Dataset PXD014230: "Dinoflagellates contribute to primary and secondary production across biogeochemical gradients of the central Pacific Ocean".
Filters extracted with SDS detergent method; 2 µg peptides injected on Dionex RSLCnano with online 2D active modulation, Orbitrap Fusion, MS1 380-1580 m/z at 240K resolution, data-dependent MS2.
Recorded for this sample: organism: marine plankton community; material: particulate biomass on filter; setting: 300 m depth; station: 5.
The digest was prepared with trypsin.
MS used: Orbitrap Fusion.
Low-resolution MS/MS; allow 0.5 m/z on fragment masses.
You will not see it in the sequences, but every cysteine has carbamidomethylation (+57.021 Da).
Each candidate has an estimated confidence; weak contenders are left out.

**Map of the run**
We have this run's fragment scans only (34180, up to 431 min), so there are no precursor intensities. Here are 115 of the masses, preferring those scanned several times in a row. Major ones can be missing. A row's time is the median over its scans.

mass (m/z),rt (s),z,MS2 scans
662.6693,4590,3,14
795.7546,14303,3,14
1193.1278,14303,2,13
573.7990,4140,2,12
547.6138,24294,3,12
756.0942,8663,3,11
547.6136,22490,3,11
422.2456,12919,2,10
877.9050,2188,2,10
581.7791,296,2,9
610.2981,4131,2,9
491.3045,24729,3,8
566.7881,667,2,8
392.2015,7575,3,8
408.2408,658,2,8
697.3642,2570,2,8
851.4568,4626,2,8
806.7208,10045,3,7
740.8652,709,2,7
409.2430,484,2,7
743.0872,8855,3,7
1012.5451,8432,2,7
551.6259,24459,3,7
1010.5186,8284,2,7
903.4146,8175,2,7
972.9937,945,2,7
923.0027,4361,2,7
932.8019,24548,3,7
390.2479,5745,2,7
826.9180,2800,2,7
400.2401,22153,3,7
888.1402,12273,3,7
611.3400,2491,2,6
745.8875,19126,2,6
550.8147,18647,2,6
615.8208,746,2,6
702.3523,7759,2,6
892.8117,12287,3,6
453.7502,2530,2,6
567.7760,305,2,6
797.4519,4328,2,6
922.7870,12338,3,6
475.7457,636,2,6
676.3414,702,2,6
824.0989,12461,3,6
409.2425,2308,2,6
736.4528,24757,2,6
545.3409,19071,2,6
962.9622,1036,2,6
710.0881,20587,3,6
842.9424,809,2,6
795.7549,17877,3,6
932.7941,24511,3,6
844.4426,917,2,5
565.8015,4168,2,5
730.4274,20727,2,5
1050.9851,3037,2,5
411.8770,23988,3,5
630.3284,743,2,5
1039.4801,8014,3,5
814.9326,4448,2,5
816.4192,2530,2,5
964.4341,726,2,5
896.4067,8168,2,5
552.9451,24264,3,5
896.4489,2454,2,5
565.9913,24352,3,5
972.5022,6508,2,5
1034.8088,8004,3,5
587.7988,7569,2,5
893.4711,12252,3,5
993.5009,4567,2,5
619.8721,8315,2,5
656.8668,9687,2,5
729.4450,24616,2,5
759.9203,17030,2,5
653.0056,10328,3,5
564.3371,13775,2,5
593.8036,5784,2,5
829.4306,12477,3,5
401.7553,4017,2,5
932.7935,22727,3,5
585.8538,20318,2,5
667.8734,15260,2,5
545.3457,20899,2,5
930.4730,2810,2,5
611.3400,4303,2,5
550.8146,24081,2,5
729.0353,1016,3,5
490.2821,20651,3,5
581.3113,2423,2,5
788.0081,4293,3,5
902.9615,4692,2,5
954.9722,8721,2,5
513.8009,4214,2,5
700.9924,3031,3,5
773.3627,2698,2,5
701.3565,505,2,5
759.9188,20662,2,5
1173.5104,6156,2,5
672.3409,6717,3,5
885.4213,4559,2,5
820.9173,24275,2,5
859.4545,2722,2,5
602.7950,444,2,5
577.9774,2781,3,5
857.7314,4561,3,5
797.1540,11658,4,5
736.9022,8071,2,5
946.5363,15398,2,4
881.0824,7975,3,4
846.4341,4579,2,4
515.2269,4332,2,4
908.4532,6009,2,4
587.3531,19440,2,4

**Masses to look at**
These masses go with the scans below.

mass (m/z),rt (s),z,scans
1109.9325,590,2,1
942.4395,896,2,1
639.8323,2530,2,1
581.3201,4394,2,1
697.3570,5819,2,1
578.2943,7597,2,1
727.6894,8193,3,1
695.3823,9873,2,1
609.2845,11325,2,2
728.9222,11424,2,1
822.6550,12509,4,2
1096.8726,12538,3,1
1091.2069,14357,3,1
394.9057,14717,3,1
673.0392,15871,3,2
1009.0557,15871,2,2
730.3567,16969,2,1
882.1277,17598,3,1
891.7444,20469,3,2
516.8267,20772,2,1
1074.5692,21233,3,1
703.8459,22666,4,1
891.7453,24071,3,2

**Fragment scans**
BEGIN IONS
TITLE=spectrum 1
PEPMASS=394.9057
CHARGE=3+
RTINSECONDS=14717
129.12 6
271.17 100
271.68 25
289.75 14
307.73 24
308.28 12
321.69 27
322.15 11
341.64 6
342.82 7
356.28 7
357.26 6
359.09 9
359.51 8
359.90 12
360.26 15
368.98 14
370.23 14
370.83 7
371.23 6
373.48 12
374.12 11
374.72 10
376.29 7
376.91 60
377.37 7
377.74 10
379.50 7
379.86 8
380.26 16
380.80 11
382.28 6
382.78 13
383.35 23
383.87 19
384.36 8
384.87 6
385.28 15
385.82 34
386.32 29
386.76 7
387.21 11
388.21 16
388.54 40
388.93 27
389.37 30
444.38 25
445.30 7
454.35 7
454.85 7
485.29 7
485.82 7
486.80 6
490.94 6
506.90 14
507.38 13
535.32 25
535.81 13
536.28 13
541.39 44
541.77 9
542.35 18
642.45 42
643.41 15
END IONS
Fragment annotation: no ion series assigned
Proposed sequence: no confident match

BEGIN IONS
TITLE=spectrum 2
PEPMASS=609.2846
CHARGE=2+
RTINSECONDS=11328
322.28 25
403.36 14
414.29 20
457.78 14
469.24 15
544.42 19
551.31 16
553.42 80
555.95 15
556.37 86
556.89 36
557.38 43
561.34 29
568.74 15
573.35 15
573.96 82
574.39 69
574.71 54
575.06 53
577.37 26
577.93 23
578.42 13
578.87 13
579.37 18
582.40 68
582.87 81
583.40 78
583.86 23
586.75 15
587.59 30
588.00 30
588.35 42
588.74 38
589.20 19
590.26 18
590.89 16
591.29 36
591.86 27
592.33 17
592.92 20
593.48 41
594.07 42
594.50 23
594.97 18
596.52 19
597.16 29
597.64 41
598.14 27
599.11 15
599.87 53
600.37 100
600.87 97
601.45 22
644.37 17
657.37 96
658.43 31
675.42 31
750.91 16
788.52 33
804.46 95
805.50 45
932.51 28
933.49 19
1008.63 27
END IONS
Fragment annotation: 322.28 (y2 +FR), 469.24 (y3 +M[Oxidation]), 556.37 (y4 +S), 657.37 (y5 +T), 804.46 (y6 +F), 932.51 (y7 +Q), 414.29 (b4), 561.34 (b5 +F), 644.37 (b6-18), 600.37 (precursor-18^2), 658.43 (y5 M+1), 805.50 (y6 M+1), 933.49 (y7 M+1)
Proposed sequence: VGEQFTSM[Oxidation]FR
Reliability: very strong
Competing matches: n/a

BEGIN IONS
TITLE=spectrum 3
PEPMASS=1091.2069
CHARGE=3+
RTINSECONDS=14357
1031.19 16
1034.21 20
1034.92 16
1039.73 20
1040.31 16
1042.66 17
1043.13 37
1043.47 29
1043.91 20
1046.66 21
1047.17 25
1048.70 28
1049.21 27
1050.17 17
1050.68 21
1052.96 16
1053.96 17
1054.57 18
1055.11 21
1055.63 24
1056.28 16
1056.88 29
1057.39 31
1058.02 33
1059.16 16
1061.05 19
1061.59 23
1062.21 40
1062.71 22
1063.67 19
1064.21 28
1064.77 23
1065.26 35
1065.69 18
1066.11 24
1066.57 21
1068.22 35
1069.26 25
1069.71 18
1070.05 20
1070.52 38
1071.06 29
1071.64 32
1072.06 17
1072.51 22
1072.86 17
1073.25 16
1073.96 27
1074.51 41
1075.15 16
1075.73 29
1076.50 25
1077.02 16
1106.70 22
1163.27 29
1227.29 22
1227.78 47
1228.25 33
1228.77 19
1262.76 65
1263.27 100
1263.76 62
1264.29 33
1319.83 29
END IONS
Fragment annotation: 1074.51 (y9), 1048.70 (y18^2), 1227.29 (y21^2 +ELD), 1262.76 (y22^2 +A), 1061.59 (b10)
Proposed sequence: TAFEDAIAELDNVAEDSYKDSTLIMQLLR
Reliability: weak
Competing matches: n/a

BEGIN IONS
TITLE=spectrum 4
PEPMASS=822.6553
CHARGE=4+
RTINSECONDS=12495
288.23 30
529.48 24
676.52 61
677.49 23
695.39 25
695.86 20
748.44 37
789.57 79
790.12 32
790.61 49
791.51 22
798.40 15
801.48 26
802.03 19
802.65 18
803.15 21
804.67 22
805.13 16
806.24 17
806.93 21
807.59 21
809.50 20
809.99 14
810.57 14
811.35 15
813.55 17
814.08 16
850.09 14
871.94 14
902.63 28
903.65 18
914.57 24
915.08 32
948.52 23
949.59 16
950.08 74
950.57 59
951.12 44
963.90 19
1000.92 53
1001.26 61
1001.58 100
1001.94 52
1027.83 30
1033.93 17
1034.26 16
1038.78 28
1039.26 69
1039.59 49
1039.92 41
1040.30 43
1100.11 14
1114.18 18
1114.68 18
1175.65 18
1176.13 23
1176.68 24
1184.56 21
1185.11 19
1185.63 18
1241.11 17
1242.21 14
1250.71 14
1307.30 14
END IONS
Fragment annotation: 288.23 (y2 +LR), 529.48 (y4 +QL), 676.52 (y5 +M[Oxidation]), 789.57 (y6 +I), 902.63 (y7 +L), 850.09 (y14^2), 914.57 (y15^2 +E), 950.08 (y16^2 +A), 1114.18 (y19^2 +DNV), 1039.26 (y27^3), 748.44 (b7), 948.52 (b9 +AE), 1176.68 (b11 +LD), 801.48 (b8-18), 1184.56 (b22-18^2), 1241.11 (b23-18^2), 677.49 (y5 M+1), 903.65 (y7 M+1), 949.59 (b9 M+1)
Proposed sequence: TAFEDAIAELDNVAEDSYKDSTLIM[Oxidation]QLLR
Reliability: strong
Competing matches: n/a

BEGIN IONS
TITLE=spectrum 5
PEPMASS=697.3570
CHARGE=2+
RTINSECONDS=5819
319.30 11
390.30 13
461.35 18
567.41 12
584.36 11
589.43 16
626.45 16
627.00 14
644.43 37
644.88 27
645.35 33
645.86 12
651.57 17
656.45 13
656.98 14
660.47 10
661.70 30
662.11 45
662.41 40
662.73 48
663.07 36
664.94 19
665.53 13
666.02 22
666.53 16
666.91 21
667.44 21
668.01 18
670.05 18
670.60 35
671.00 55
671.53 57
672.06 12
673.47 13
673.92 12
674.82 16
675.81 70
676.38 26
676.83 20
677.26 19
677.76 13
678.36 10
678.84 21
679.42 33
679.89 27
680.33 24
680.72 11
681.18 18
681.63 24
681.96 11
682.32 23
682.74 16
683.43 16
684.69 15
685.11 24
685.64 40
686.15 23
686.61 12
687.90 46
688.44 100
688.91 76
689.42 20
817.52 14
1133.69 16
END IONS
Fragment annotation: 319.30 (y3 +SGR), 390.30 (y4 +A), 461.35 (y5 +A), 589.43 (y6 +Q), 1133.69 (y11), 567.41 (y11^2)
Proposed sequence: FLSNTE[Methyl]VQAASGR
Reliability: weak
Competing matches: n/a

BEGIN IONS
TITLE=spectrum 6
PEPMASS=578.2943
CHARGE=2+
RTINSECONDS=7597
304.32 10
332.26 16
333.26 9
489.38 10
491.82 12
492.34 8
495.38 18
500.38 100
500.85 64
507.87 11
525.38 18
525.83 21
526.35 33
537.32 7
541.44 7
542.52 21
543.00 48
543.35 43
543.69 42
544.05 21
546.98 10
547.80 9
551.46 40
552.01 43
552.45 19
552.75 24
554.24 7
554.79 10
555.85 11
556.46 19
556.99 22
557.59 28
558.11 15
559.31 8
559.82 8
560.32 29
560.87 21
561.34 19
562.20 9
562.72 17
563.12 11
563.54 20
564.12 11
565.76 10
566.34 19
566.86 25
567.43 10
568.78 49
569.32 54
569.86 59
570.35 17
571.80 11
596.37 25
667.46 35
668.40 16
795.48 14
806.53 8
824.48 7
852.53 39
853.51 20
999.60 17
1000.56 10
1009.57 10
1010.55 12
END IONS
Fragment annotation: 332.26 (y3 +GQK), 495.38 (y4 +Y), 596.37 (y5 +T), 667.46 (y6 +A), 795.48 (y7 +Q), 852.53 (y8 +G), 999.60 (y9 +F), 500.38 (y9^2), 304.32 (b3 +GVF), 489.38 (b5 +GQ), 560.32 (b6 +A), 824.48 (b8 +TY), 1009.57 (b10 +GQ), 806.53 (b8-18), 569.32 (precursor-18^2), 668.40 (y6 M+1), 853.51 (y8 M+1), 1000.56 (y9 M+1)
Proposed sequence: GVFGQATYGQK
Reliability: very strong
Competing matches: n/a

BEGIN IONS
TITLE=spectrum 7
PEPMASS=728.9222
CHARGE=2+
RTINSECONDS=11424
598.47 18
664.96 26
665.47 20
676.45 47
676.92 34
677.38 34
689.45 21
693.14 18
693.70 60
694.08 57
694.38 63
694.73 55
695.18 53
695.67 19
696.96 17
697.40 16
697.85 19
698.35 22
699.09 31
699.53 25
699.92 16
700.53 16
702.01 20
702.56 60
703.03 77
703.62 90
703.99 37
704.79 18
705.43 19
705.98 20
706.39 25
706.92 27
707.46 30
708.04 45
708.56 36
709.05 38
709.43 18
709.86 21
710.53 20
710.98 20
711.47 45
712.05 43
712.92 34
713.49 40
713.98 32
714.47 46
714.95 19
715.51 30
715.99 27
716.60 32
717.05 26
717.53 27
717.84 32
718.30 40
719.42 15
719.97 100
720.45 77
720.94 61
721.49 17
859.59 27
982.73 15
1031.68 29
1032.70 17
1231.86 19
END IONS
Fragment annotation: 689.45 (y6), 859.59 (y8 +AV), 1031.68 (y10 +GD), 1231.86 (y12 +SI), 664.96 (y13^2 +P), 598.47 (b6), 982.73 (b10), 719.97 (precursor-18^2), 1032.70 (y10 M+1)
Proposed sequence: KPSIGDAVTILQSK
Reliability: strong
Competing matches: n/a

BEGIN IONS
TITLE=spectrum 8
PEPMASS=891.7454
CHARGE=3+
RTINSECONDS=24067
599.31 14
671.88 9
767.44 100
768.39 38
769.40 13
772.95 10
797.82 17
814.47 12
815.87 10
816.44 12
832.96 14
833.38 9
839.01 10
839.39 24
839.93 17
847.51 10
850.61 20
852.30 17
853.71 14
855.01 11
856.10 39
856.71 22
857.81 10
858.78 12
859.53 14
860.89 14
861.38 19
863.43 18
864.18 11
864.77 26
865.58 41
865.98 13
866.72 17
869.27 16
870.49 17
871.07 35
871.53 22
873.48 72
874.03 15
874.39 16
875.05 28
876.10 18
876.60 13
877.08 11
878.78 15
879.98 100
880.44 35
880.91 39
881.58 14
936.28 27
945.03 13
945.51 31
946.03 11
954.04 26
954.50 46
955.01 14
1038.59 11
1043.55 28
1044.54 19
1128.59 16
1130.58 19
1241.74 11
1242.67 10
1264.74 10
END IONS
Fragment annotation: 599.31 (y5), 767.44 (y7 +PA), 1043.55 (y9 +FE), 1130.58 (y10 +S), 873.48 (y16^2), 1128.59 (b10), 1241.74 (b11 +I), 671.88 (b12^2 +T), 815.87 (b15^2 +NSS), 954.04 (b17^2 +FE), 880.44 (b16-18^2), 768.39 (y7 M+1), 1044.54 (y9 M+1), 1242.67 (b11 M+1)
Proposed sequence: AYHEQLSVAEITNSSFEPASM[Oxidation]M[Oxidation]AK
Reliability: very weak
Competing matches: n/a

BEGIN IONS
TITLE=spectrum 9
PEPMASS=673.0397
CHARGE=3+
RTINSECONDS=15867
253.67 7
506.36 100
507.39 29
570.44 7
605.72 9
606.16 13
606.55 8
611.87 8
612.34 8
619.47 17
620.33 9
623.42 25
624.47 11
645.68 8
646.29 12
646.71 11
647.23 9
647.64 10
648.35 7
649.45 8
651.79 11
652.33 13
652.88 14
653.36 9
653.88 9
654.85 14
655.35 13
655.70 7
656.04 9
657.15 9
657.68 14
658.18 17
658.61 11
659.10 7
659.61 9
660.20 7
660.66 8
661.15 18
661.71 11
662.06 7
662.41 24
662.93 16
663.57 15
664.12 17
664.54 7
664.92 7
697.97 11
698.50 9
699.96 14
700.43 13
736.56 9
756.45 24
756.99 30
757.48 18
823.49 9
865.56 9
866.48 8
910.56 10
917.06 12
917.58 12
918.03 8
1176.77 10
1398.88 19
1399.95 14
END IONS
Fragment annotation: 506.36 (y4), 253.67 (y4^2), 619.47 (y5 +L), 823.49 (y7 +FG), 910.56 (y8 +S), 697.97 (y12^2), 917.06 (y16^2), 623.42 (b6), 736.56 (b7 +L), 865.56 (b8 +E), 1398.88 (b13), 699.96 (b13^2), 756.45 (b14^2 +L), 1176.77 (b11-18), 662.41 (b12-18^2), 507.39 (y4 M+1), 620.33 (y5 M+1), 624.47 (b6 M+1), 1399.95 (b13 M+1)
Proposed sequence: LAPEVILELESFGLPFSR
Reliability: strong
Competing matches: n/a

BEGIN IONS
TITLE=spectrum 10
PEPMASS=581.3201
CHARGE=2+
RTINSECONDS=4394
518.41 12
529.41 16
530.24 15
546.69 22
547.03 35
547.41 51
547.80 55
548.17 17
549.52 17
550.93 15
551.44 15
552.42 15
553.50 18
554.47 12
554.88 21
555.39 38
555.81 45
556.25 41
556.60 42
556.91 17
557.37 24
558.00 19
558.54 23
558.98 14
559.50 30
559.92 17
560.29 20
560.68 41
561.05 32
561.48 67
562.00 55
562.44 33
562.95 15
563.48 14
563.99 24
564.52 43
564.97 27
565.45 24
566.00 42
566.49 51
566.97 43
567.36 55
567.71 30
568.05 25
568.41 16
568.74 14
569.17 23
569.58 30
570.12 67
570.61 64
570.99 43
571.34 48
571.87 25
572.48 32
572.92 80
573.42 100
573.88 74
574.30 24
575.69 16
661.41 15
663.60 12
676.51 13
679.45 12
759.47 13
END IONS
Fragment annotation: no ion series assigned
Proposed sequence: none found

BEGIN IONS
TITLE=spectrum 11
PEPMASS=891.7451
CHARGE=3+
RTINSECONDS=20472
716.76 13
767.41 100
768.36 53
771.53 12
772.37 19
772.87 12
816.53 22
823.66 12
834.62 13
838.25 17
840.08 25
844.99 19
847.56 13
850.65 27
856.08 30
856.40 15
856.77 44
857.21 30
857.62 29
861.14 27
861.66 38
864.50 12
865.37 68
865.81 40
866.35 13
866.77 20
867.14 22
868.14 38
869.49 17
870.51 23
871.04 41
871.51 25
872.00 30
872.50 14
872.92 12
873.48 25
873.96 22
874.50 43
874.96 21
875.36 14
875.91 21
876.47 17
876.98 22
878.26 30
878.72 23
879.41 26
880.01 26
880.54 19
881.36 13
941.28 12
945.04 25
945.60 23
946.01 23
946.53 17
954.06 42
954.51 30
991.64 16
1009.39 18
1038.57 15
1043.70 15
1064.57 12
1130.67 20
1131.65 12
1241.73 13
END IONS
Fragment annotation: 767.41 (y7), 1130.67 (y10 +SFE), 716.76 (y13^2 +TNS), 873.48 (y16^2 +AEI), 868.14 (y23^3), 1241.73 (b11), 772.37 (b14^2 +TNS), 954.06 (b17^2 +SFE), 768.36 (y7 M+1), 1131.65 (y10 M+1)
Proposed sequence: AYHEQLSVAEITNSSFEPASM[Oxidation]M[Oxidation]AK
Reliability: very weak
Competing matches: AYHEQLSVAEITNSSFEP[Oxidation]ASM[Oxidation]MAK (very weak); AYHEQLSVAEITNSSFEP[Oxidation]ASMM[Oxidation]AK (very weak)
Positional isomers that this scan does not fully resolve.

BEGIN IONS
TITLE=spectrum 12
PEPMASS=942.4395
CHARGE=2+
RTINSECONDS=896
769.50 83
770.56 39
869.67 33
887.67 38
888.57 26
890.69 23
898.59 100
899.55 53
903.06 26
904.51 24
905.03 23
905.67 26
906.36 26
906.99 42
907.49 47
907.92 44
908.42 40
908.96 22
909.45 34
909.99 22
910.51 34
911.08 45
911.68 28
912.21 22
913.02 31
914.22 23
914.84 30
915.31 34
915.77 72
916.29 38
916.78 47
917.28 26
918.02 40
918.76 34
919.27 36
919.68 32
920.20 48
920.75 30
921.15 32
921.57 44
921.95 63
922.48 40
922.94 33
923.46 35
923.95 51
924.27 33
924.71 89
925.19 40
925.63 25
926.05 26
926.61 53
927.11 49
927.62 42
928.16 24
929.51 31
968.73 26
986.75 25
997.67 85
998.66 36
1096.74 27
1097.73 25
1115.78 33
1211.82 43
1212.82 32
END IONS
Fragment annotation: 769.50 (y6), 898.59 (y7 +E), 997.67 (y8 +V), 1096.74 (y9 +V), 1211.82 (y10 +D), 887.67 (b8), 986.75 (b9 +V), 1115.78 (b10 +E), 968.73 (b9-18), 770.56 (y6 M+1), 888.57 (b8 M+1), 899.55 (y7 M+1), 998.66 (y8 M+1), 1212.82 (y10 M+1)
Proposed sequence: SLETELDVVEGM[Oxidation]QFDR
Reliability: strong
Competing matches: n/a

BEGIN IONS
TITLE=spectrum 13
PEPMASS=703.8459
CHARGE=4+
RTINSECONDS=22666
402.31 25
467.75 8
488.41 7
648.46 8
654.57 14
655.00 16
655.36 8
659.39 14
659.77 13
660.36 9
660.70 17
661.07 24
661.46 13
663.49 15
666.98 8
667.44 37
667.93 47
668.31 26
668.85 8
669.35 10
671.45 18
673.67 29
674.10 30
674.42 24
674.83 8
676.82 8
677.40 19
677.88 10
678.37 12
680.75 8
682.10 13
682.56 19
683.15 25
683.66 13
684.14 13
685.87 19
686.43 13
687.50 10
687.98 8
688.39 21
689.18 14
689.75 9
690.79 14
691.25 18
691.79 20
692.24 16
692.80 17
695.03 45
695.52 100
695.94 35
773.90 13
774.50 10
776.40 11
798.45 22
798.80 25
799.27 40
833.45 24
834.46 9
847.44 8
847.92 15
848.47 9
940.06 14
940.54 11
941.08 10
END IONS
Fragment annotation: 648.46 (y5), 776.40 (y7 +AG), 833.45 (y8 +G), 467.75 (y9^2 +T), 671.45 (b7), 773.90 (b14^2), 847.44 (b15^2 +F), 940.06 (b17^2 +GQ), 834.46 (y8 M+1)
Proposed sequence: AGPFGQLFRPDNFVFGQTGAGNNW[Oxidation]AK
Reliability: very weak
Competing matches: n/a

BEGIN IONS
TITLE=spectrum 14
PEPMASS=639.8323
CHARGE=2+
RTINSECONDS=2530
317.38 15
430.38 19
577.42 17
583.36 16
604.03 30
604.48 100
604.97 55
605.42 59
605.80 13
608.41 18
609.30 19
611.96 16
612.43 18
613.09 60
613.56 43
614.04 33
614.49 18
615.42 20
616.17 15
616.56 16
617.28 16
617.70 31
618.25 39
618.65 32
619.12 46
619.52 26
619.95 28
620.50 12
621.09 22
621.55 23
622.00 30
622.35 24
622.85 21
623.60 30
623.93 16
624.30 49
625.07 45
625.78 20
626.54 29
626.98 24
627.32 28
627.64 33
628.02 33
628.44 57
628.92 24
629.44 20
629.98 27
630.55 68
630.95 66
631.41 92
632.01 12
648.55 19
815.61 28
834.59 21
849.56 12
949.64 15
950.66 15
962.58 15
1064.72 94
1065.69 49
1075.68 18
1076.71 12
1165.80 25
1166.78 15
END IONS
Fragment annotation: 317.38 (y3 +LGK), 430.38 (y4 +I), 577.42 (y5 +F), 648.55 (y6 +A), 834.59 (y8 +DA), 949.64 (y9 +D), 1064.72 (y10 +D), 1165.80 (y11 +T), 583.36 (y11^2), 849.56 (b8), 962.58 (b9 +I), 1075.68 (b10 +L), 630.95 (precursor-18^2), 1065.69 (y10 M+1), 1076.71 (b10 M+1), 1166.78 (y11 M+1)
Proposed sequence: ITDDDAAFILGK
Reliability: very strong
Competing matches: n/a

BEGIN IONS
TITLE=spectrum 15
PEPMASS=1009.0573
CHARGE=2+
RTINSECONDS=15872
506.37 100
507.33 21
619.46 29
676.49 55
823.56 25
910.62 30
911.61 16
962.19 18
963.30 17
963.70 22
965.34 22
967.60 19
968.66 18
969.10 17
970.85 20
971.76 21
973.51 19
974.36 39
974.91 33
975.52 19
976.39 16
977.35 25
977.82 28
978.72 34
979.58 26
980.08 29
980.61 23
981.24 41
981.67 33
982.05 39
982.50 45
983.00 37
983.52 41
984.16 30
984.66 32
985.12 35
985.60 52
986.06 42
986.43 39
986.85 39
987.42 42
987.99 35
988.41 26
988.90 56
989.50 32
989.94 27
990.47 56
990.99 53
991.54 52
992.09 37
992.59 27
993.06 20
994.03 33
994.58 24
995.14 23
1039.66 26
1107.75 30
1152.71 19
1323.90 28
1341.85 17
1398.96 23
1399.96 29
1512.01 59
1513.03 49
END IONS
Same neutral mass as scan 9, at another charge and at about the same time. Shared peaks include scan 9's b13, y4, y5, y7 and y8.
Fragment annotation: 506.37 (y4), 619.46 (y5 +L), 676.49 (y6 +G), 823.56 (y7 +F), 910.62 (y8 +S), 1039.66 (y9 +E), 1152.71 (y10 +L), 978.72 (b9), 1107.75 (b10 +E), 1341.85 (b12 +SF), 1398.96 (b13 +G), 1512.01 (b14 +L), 1323.90 (b12-18), 507.33 (y4 M+1), 911.61 (y8 M+1), 979.58 (b9 M+1), 1513.03 (b14 M+1)
Proposed sequence: LAPEVILELESFGLPFSR
Reliability: strong
Competing matches: n/a

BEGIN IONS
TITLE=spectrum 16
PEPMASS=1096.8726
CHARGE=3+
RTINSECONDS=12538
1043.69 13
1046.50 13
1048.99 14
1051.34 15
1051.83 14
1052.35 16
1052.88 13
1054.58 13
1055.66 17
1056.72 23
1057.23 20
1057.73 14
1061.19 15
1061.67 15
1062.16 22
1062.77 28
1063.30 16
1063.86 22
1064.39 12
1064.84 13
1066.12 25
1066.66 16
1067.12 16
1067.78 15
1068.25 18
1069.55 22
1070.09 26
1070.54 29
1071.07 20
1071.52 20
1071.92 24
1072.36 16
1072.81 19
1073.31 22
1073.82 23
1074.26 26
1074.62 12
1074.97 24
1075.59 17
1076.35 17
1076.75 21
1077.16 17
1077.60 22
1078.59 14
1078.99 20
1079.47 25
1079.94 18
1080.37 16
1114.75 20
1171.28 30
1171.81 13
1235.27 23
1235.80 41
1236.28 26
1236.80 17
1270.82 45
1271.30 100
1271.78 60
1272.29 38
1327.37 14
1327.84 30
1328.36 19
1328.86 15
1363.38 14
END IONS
Fragment annotation: 1056.72 (y18^2), 1235.27 (y21^2 +ELD), 1270.82 (y22^2 +A), 1327.37 (y23^2 +I)
Proposed sequence: TAFEDAIAELDNVAEDSYKDSTLIM[Oxidation]QLLR isolated at M+1
Reliability: very weak
Competing matches: n/a

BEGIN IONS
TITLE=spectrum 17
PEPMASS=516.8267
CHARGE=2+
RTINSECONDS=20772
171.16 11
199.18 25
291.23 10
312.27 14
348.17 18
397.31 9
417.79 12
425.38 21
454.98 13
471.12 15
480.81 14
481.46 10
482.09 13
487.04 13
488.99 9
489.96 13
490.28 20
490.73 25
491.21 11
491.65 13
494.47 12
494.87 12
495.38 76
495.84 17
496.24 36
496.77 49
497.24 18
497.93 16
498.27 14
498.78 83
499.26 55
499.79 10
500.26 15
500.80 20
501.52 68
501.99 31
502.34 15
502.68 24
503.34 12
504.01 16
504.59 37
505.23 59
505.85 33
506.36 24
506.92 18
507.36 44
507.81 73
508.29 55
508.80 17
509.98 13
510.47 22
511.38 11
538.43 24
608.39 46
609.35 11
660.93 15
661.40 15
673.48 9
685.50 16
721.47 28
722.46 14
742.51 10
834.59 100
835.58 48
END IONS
Fragment annotation: 291.23 (y3 +SGK), 348.17 (y4 +G), 495.38 (y5 +F), 608.39 (y6 +L), 721.47 (y7 +L), 834.59 (y8 +I), 417.79 (y8^2), 199.18 (b2 +VV), 312.27 (b3 +I), 425.38 (b4 +L), 538.43 (b5 +L), 685.50 (b6 +F), 742.51 (b7 +G), 171.16 (a2), 397.31 (a4), 507.81 (precursor-18^2), 609.35 (y6 M+1), 722.46 (y7 M+1), 835.58 (y8 M+1)
Proposed sequence: VVILLFGSGK
Reliability: weak
Competing matches: VVLLLFGSGK (weak)
I/L variants: identical fragment masses.

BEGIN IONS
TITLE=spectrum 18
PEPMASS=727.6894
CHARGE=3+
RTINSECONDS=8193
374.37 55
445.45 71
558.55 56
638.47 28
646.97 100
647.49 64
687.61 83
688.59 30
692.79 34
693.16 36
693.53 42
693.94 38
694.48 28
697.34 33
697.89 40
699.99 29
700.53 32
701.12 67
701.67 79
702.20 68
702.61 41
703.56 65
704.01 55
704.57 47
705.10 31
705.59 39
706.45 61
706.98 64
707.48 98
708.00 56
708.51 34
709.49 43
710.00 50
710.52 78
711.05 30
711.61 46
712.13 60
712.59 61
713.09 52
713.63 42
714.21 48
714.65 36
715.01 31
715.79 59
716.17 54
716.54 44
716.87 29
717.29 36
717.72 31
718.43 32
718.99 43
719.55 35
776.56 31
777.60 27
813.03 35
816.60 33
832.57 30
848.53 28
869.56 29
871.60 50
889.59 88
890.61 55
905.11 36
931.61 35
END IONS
Fragment annotation: 374.37 (y3 +AQR), 445.45 (y4 +A), 558.55 (y5 +L), 687.61 (y6 +E), 816.60 (y7 +E), 646.97 (y11^2), 703.56 (y12^2 +I), 776.56 (b7), 889.59 (b8 +I), 688.59 (y6 M+1), 890.61 (b8 M+1)
Proposed sequence: LASLEDFISM[Oxidation]QNEELAAQR
Reliability: strong
Competing matches: n/a

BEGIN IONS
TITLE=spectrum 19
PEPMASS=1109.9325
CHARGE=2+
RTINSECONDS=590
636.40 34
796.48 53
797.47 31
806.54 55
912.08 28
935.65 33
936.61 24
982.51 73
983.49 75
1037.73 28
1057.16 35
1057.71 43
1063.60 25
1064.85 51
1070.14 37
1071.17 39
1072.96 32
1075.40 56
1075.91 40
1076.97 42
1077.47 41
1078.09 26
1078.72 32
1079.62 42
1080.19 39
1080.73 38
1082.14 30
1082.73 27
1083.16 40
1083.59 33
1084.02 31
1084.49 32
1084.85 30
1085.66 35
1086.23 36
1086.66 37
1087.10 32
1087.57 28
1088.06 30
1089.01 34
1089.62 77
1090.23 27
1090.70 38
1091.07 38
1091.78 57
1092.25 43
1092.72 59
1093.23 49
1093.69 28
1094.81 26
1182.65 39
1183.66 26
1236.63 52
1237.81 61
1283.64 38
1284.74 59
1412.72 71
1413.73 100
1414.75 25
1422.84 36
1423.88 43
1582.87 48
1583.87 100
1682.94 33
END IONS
Fragment annotation: 796.48 (y7), 982.51 (y9 +GE), 1182.65 (y11 +AE), 1283.64 (y12 +T), 1412.72 (y13 +E), 1582.87 (y15 +GI), 636.40 (b5), 806.54 (b7 +GI), 935.65 (b8 +E), 1236.63 (b11 +TAE), 1422.84 (b13 +GE), 1089.62 (b10-18), 797.47 (y7 M+1), 936.61 (b8 M+1), 1183.66 (y11 M+1)
Proposed sequence: DYEEVGIETAEGEGEEEDM[Oxidation]A isolated at M+1
Reliability: moderate
Competing matches: n/a

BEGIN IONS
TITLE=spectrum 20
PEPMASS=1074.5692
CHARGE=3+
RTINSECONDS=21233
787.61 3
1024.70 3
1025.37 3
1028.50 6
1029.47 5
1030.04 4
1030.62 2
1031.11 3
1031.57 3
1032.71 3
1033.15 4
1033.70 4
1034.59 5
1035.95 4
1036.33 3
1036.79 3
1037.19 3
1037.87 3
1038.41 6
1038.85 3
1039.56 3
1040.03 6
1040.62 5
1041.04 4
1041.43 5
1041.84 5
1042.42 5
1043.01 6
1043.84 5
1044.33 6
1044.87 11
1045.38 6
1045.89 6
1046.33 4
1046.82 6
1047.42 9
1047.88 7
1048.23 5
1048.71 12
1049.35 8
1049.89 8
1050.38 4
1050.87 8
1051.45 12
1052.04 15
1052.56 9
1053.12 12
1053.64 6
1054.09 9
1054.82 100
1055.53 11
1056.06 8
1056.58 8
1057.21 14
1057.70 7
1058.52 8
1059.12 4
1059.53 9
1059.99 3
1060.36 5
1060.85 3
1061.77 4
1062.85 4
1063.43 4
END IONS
Fragment annotation: 1058.52 (b10)
Proposed sequence: [Dimethyl]-LADNCTGLQGFLVFNAVGGGTGSGLGSLLLER
Reliability: weak
Competing matches: n/a

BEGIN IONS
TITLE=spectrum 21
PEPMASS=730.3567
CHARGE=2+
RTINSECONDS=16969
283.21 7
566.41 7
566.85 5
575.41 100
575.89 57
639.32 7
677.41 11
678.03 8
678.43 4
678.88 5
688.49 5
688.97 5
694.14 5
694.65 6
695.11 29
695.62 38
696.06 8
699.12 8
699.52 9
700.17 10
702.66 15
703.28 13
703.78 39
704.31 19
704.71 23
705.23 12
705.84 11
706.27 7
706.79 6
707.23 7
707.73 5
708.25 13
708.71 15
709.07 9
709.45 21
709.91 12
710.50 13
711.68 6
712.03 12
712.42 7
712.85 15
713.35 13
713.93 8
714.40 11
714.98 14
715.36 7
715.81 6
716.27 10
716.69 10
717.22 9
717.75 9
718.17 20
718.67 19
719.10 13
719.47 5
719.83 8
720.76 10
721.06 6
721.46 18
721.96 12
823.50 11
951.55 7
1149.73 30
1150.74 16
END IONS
Fragment annotation: 639.32 (y5), 823.50 (y7 +AL), 951.55 (y8 +Q), 1149.73 (y10 +PT), 575.41 (y10^2), 283.21 (a2), 721.46 (precursor-18^2), 1150.74 (y10 M+1)
Proposed sequence: YFPTQALNFACK
Reliability: strong
Competing matches: n/a

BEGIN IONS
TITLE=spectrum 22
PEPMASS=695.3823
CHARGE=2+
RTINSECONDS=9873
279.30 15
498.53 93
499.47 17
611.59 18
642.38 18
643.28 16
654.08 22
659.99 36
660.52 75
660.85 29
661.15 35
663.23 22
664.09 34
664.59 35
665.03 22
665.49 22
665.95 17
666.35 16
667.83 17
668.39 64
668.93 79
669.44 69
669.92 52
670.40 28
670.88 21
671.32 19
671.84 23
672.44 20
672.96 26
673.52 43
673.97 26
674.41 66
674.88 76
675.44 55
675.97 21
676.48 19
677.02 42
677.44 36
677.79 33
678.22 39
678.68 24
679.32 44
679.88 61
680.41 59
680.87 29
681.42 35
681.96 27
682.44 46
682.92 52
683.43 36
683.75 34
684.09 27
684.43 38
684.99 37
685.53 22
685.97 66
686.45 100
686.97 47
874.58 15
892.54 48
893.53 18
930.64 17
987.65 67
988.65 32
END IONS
Fragment annotation: 498.53 (y4), 611.59 (y5 +I), 930.64 (y8 +GM[Oxidation]D), 987.65 (y9 +G), 664.59 (b7), 892.54 (b9 +DI), 874.58 (b9-18), 686.45 (precursor-18^2), 499.47 (y4 M+1), 893.53 (b9 M+1), 988.65 (y9 M+1)
Proposed sequence: VGFVGGM[Oxidation]DIPLIR
Reliability: weak
Competing matches: n/a

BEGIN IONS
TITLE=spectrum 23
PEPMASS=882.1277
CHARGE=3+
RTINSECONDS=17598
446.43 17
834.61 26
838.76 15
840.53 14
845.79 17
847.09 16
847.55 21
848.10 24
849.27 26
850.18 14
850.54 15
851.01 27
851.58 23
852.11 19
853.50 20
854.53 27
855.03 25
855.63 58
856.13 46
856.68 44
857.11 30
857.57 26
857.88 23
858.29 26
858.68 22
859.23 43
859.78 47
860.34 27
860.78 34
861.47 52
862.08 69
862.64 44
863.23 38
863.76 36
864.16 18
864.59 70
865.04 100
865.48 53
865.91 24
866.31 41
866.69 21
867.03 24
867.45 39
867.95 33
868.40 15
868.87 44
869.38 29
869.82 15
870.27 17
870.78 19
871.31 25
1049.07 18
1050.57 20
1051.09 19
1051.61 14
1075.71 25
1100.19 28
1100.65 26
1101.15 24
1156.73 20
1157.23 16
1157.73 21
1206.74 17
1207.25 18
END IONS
Fragment annotation: no ion series assigned
Proposed sequence: no reliable match

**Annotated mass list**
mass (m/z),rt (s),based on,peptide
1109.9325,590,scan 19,DYEEVGIETAEGEGEEEDM[Oxidation]A isolated at M+1 (uncertain)
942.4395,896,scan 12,SLETELDVVEGM[Oxidation]QFDR
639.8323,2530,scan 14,ITDDDAAFILGK
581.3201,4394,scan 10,not assigned
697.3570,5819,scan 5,FLSNTE[Methyl]VQAASGR (uncertain)
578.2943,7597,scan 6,GVFGQATYGQK
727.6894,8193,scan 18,LASLEDFISM[Oxidation]QNEELAAQR
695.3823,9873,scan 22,VGFVGGM[Oxidation]DIPLIR (uncertain)
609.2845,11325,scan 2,VGEQFTSM[Oxidation]FR
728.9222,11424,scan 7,KPSIGDAVTILQSK
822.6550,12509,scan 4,TAFEDAIAELDNVAEDSYKDSTLIM[Oxidation]QLLR
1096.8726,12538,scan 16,TAFEDAIAELDNVAEDSYKDSTLIM[Oxidation]QLLR isolated at M+1 (only a guess)
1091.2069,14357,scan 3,TAFEDAIAELDNVAEDSYKDSTLIMQLLR (uncertain)
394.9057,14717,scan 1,not assigned
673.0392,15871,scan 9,LAPEVILELESFGLPFSR
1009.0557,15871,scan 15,LAPEVILELESFGLPFSR
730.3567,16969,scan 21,YFPTQALNFACK
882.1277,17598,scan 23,not assigned
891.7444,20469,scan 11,AYHEQLSVAEITNSSFEPASM[Oxidation]M[Oxidation]AK (only a guess)
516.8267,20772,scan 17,VVILLFGSGK (I or L uncertain)
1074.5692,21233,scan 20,[Dimethyl]-LADNCTGLQGFLVFNAVGGGTGSGLGSLLLER (only a guess)
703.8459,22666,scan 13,AGPFGQLFRPDNFVFGQTGAGNNW[Oxidation]AK (only a guess)
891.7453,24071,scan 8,AYHEQLSVAEITNSSFEPASM[Oxidation]M[Oxidation]AK (only a guess)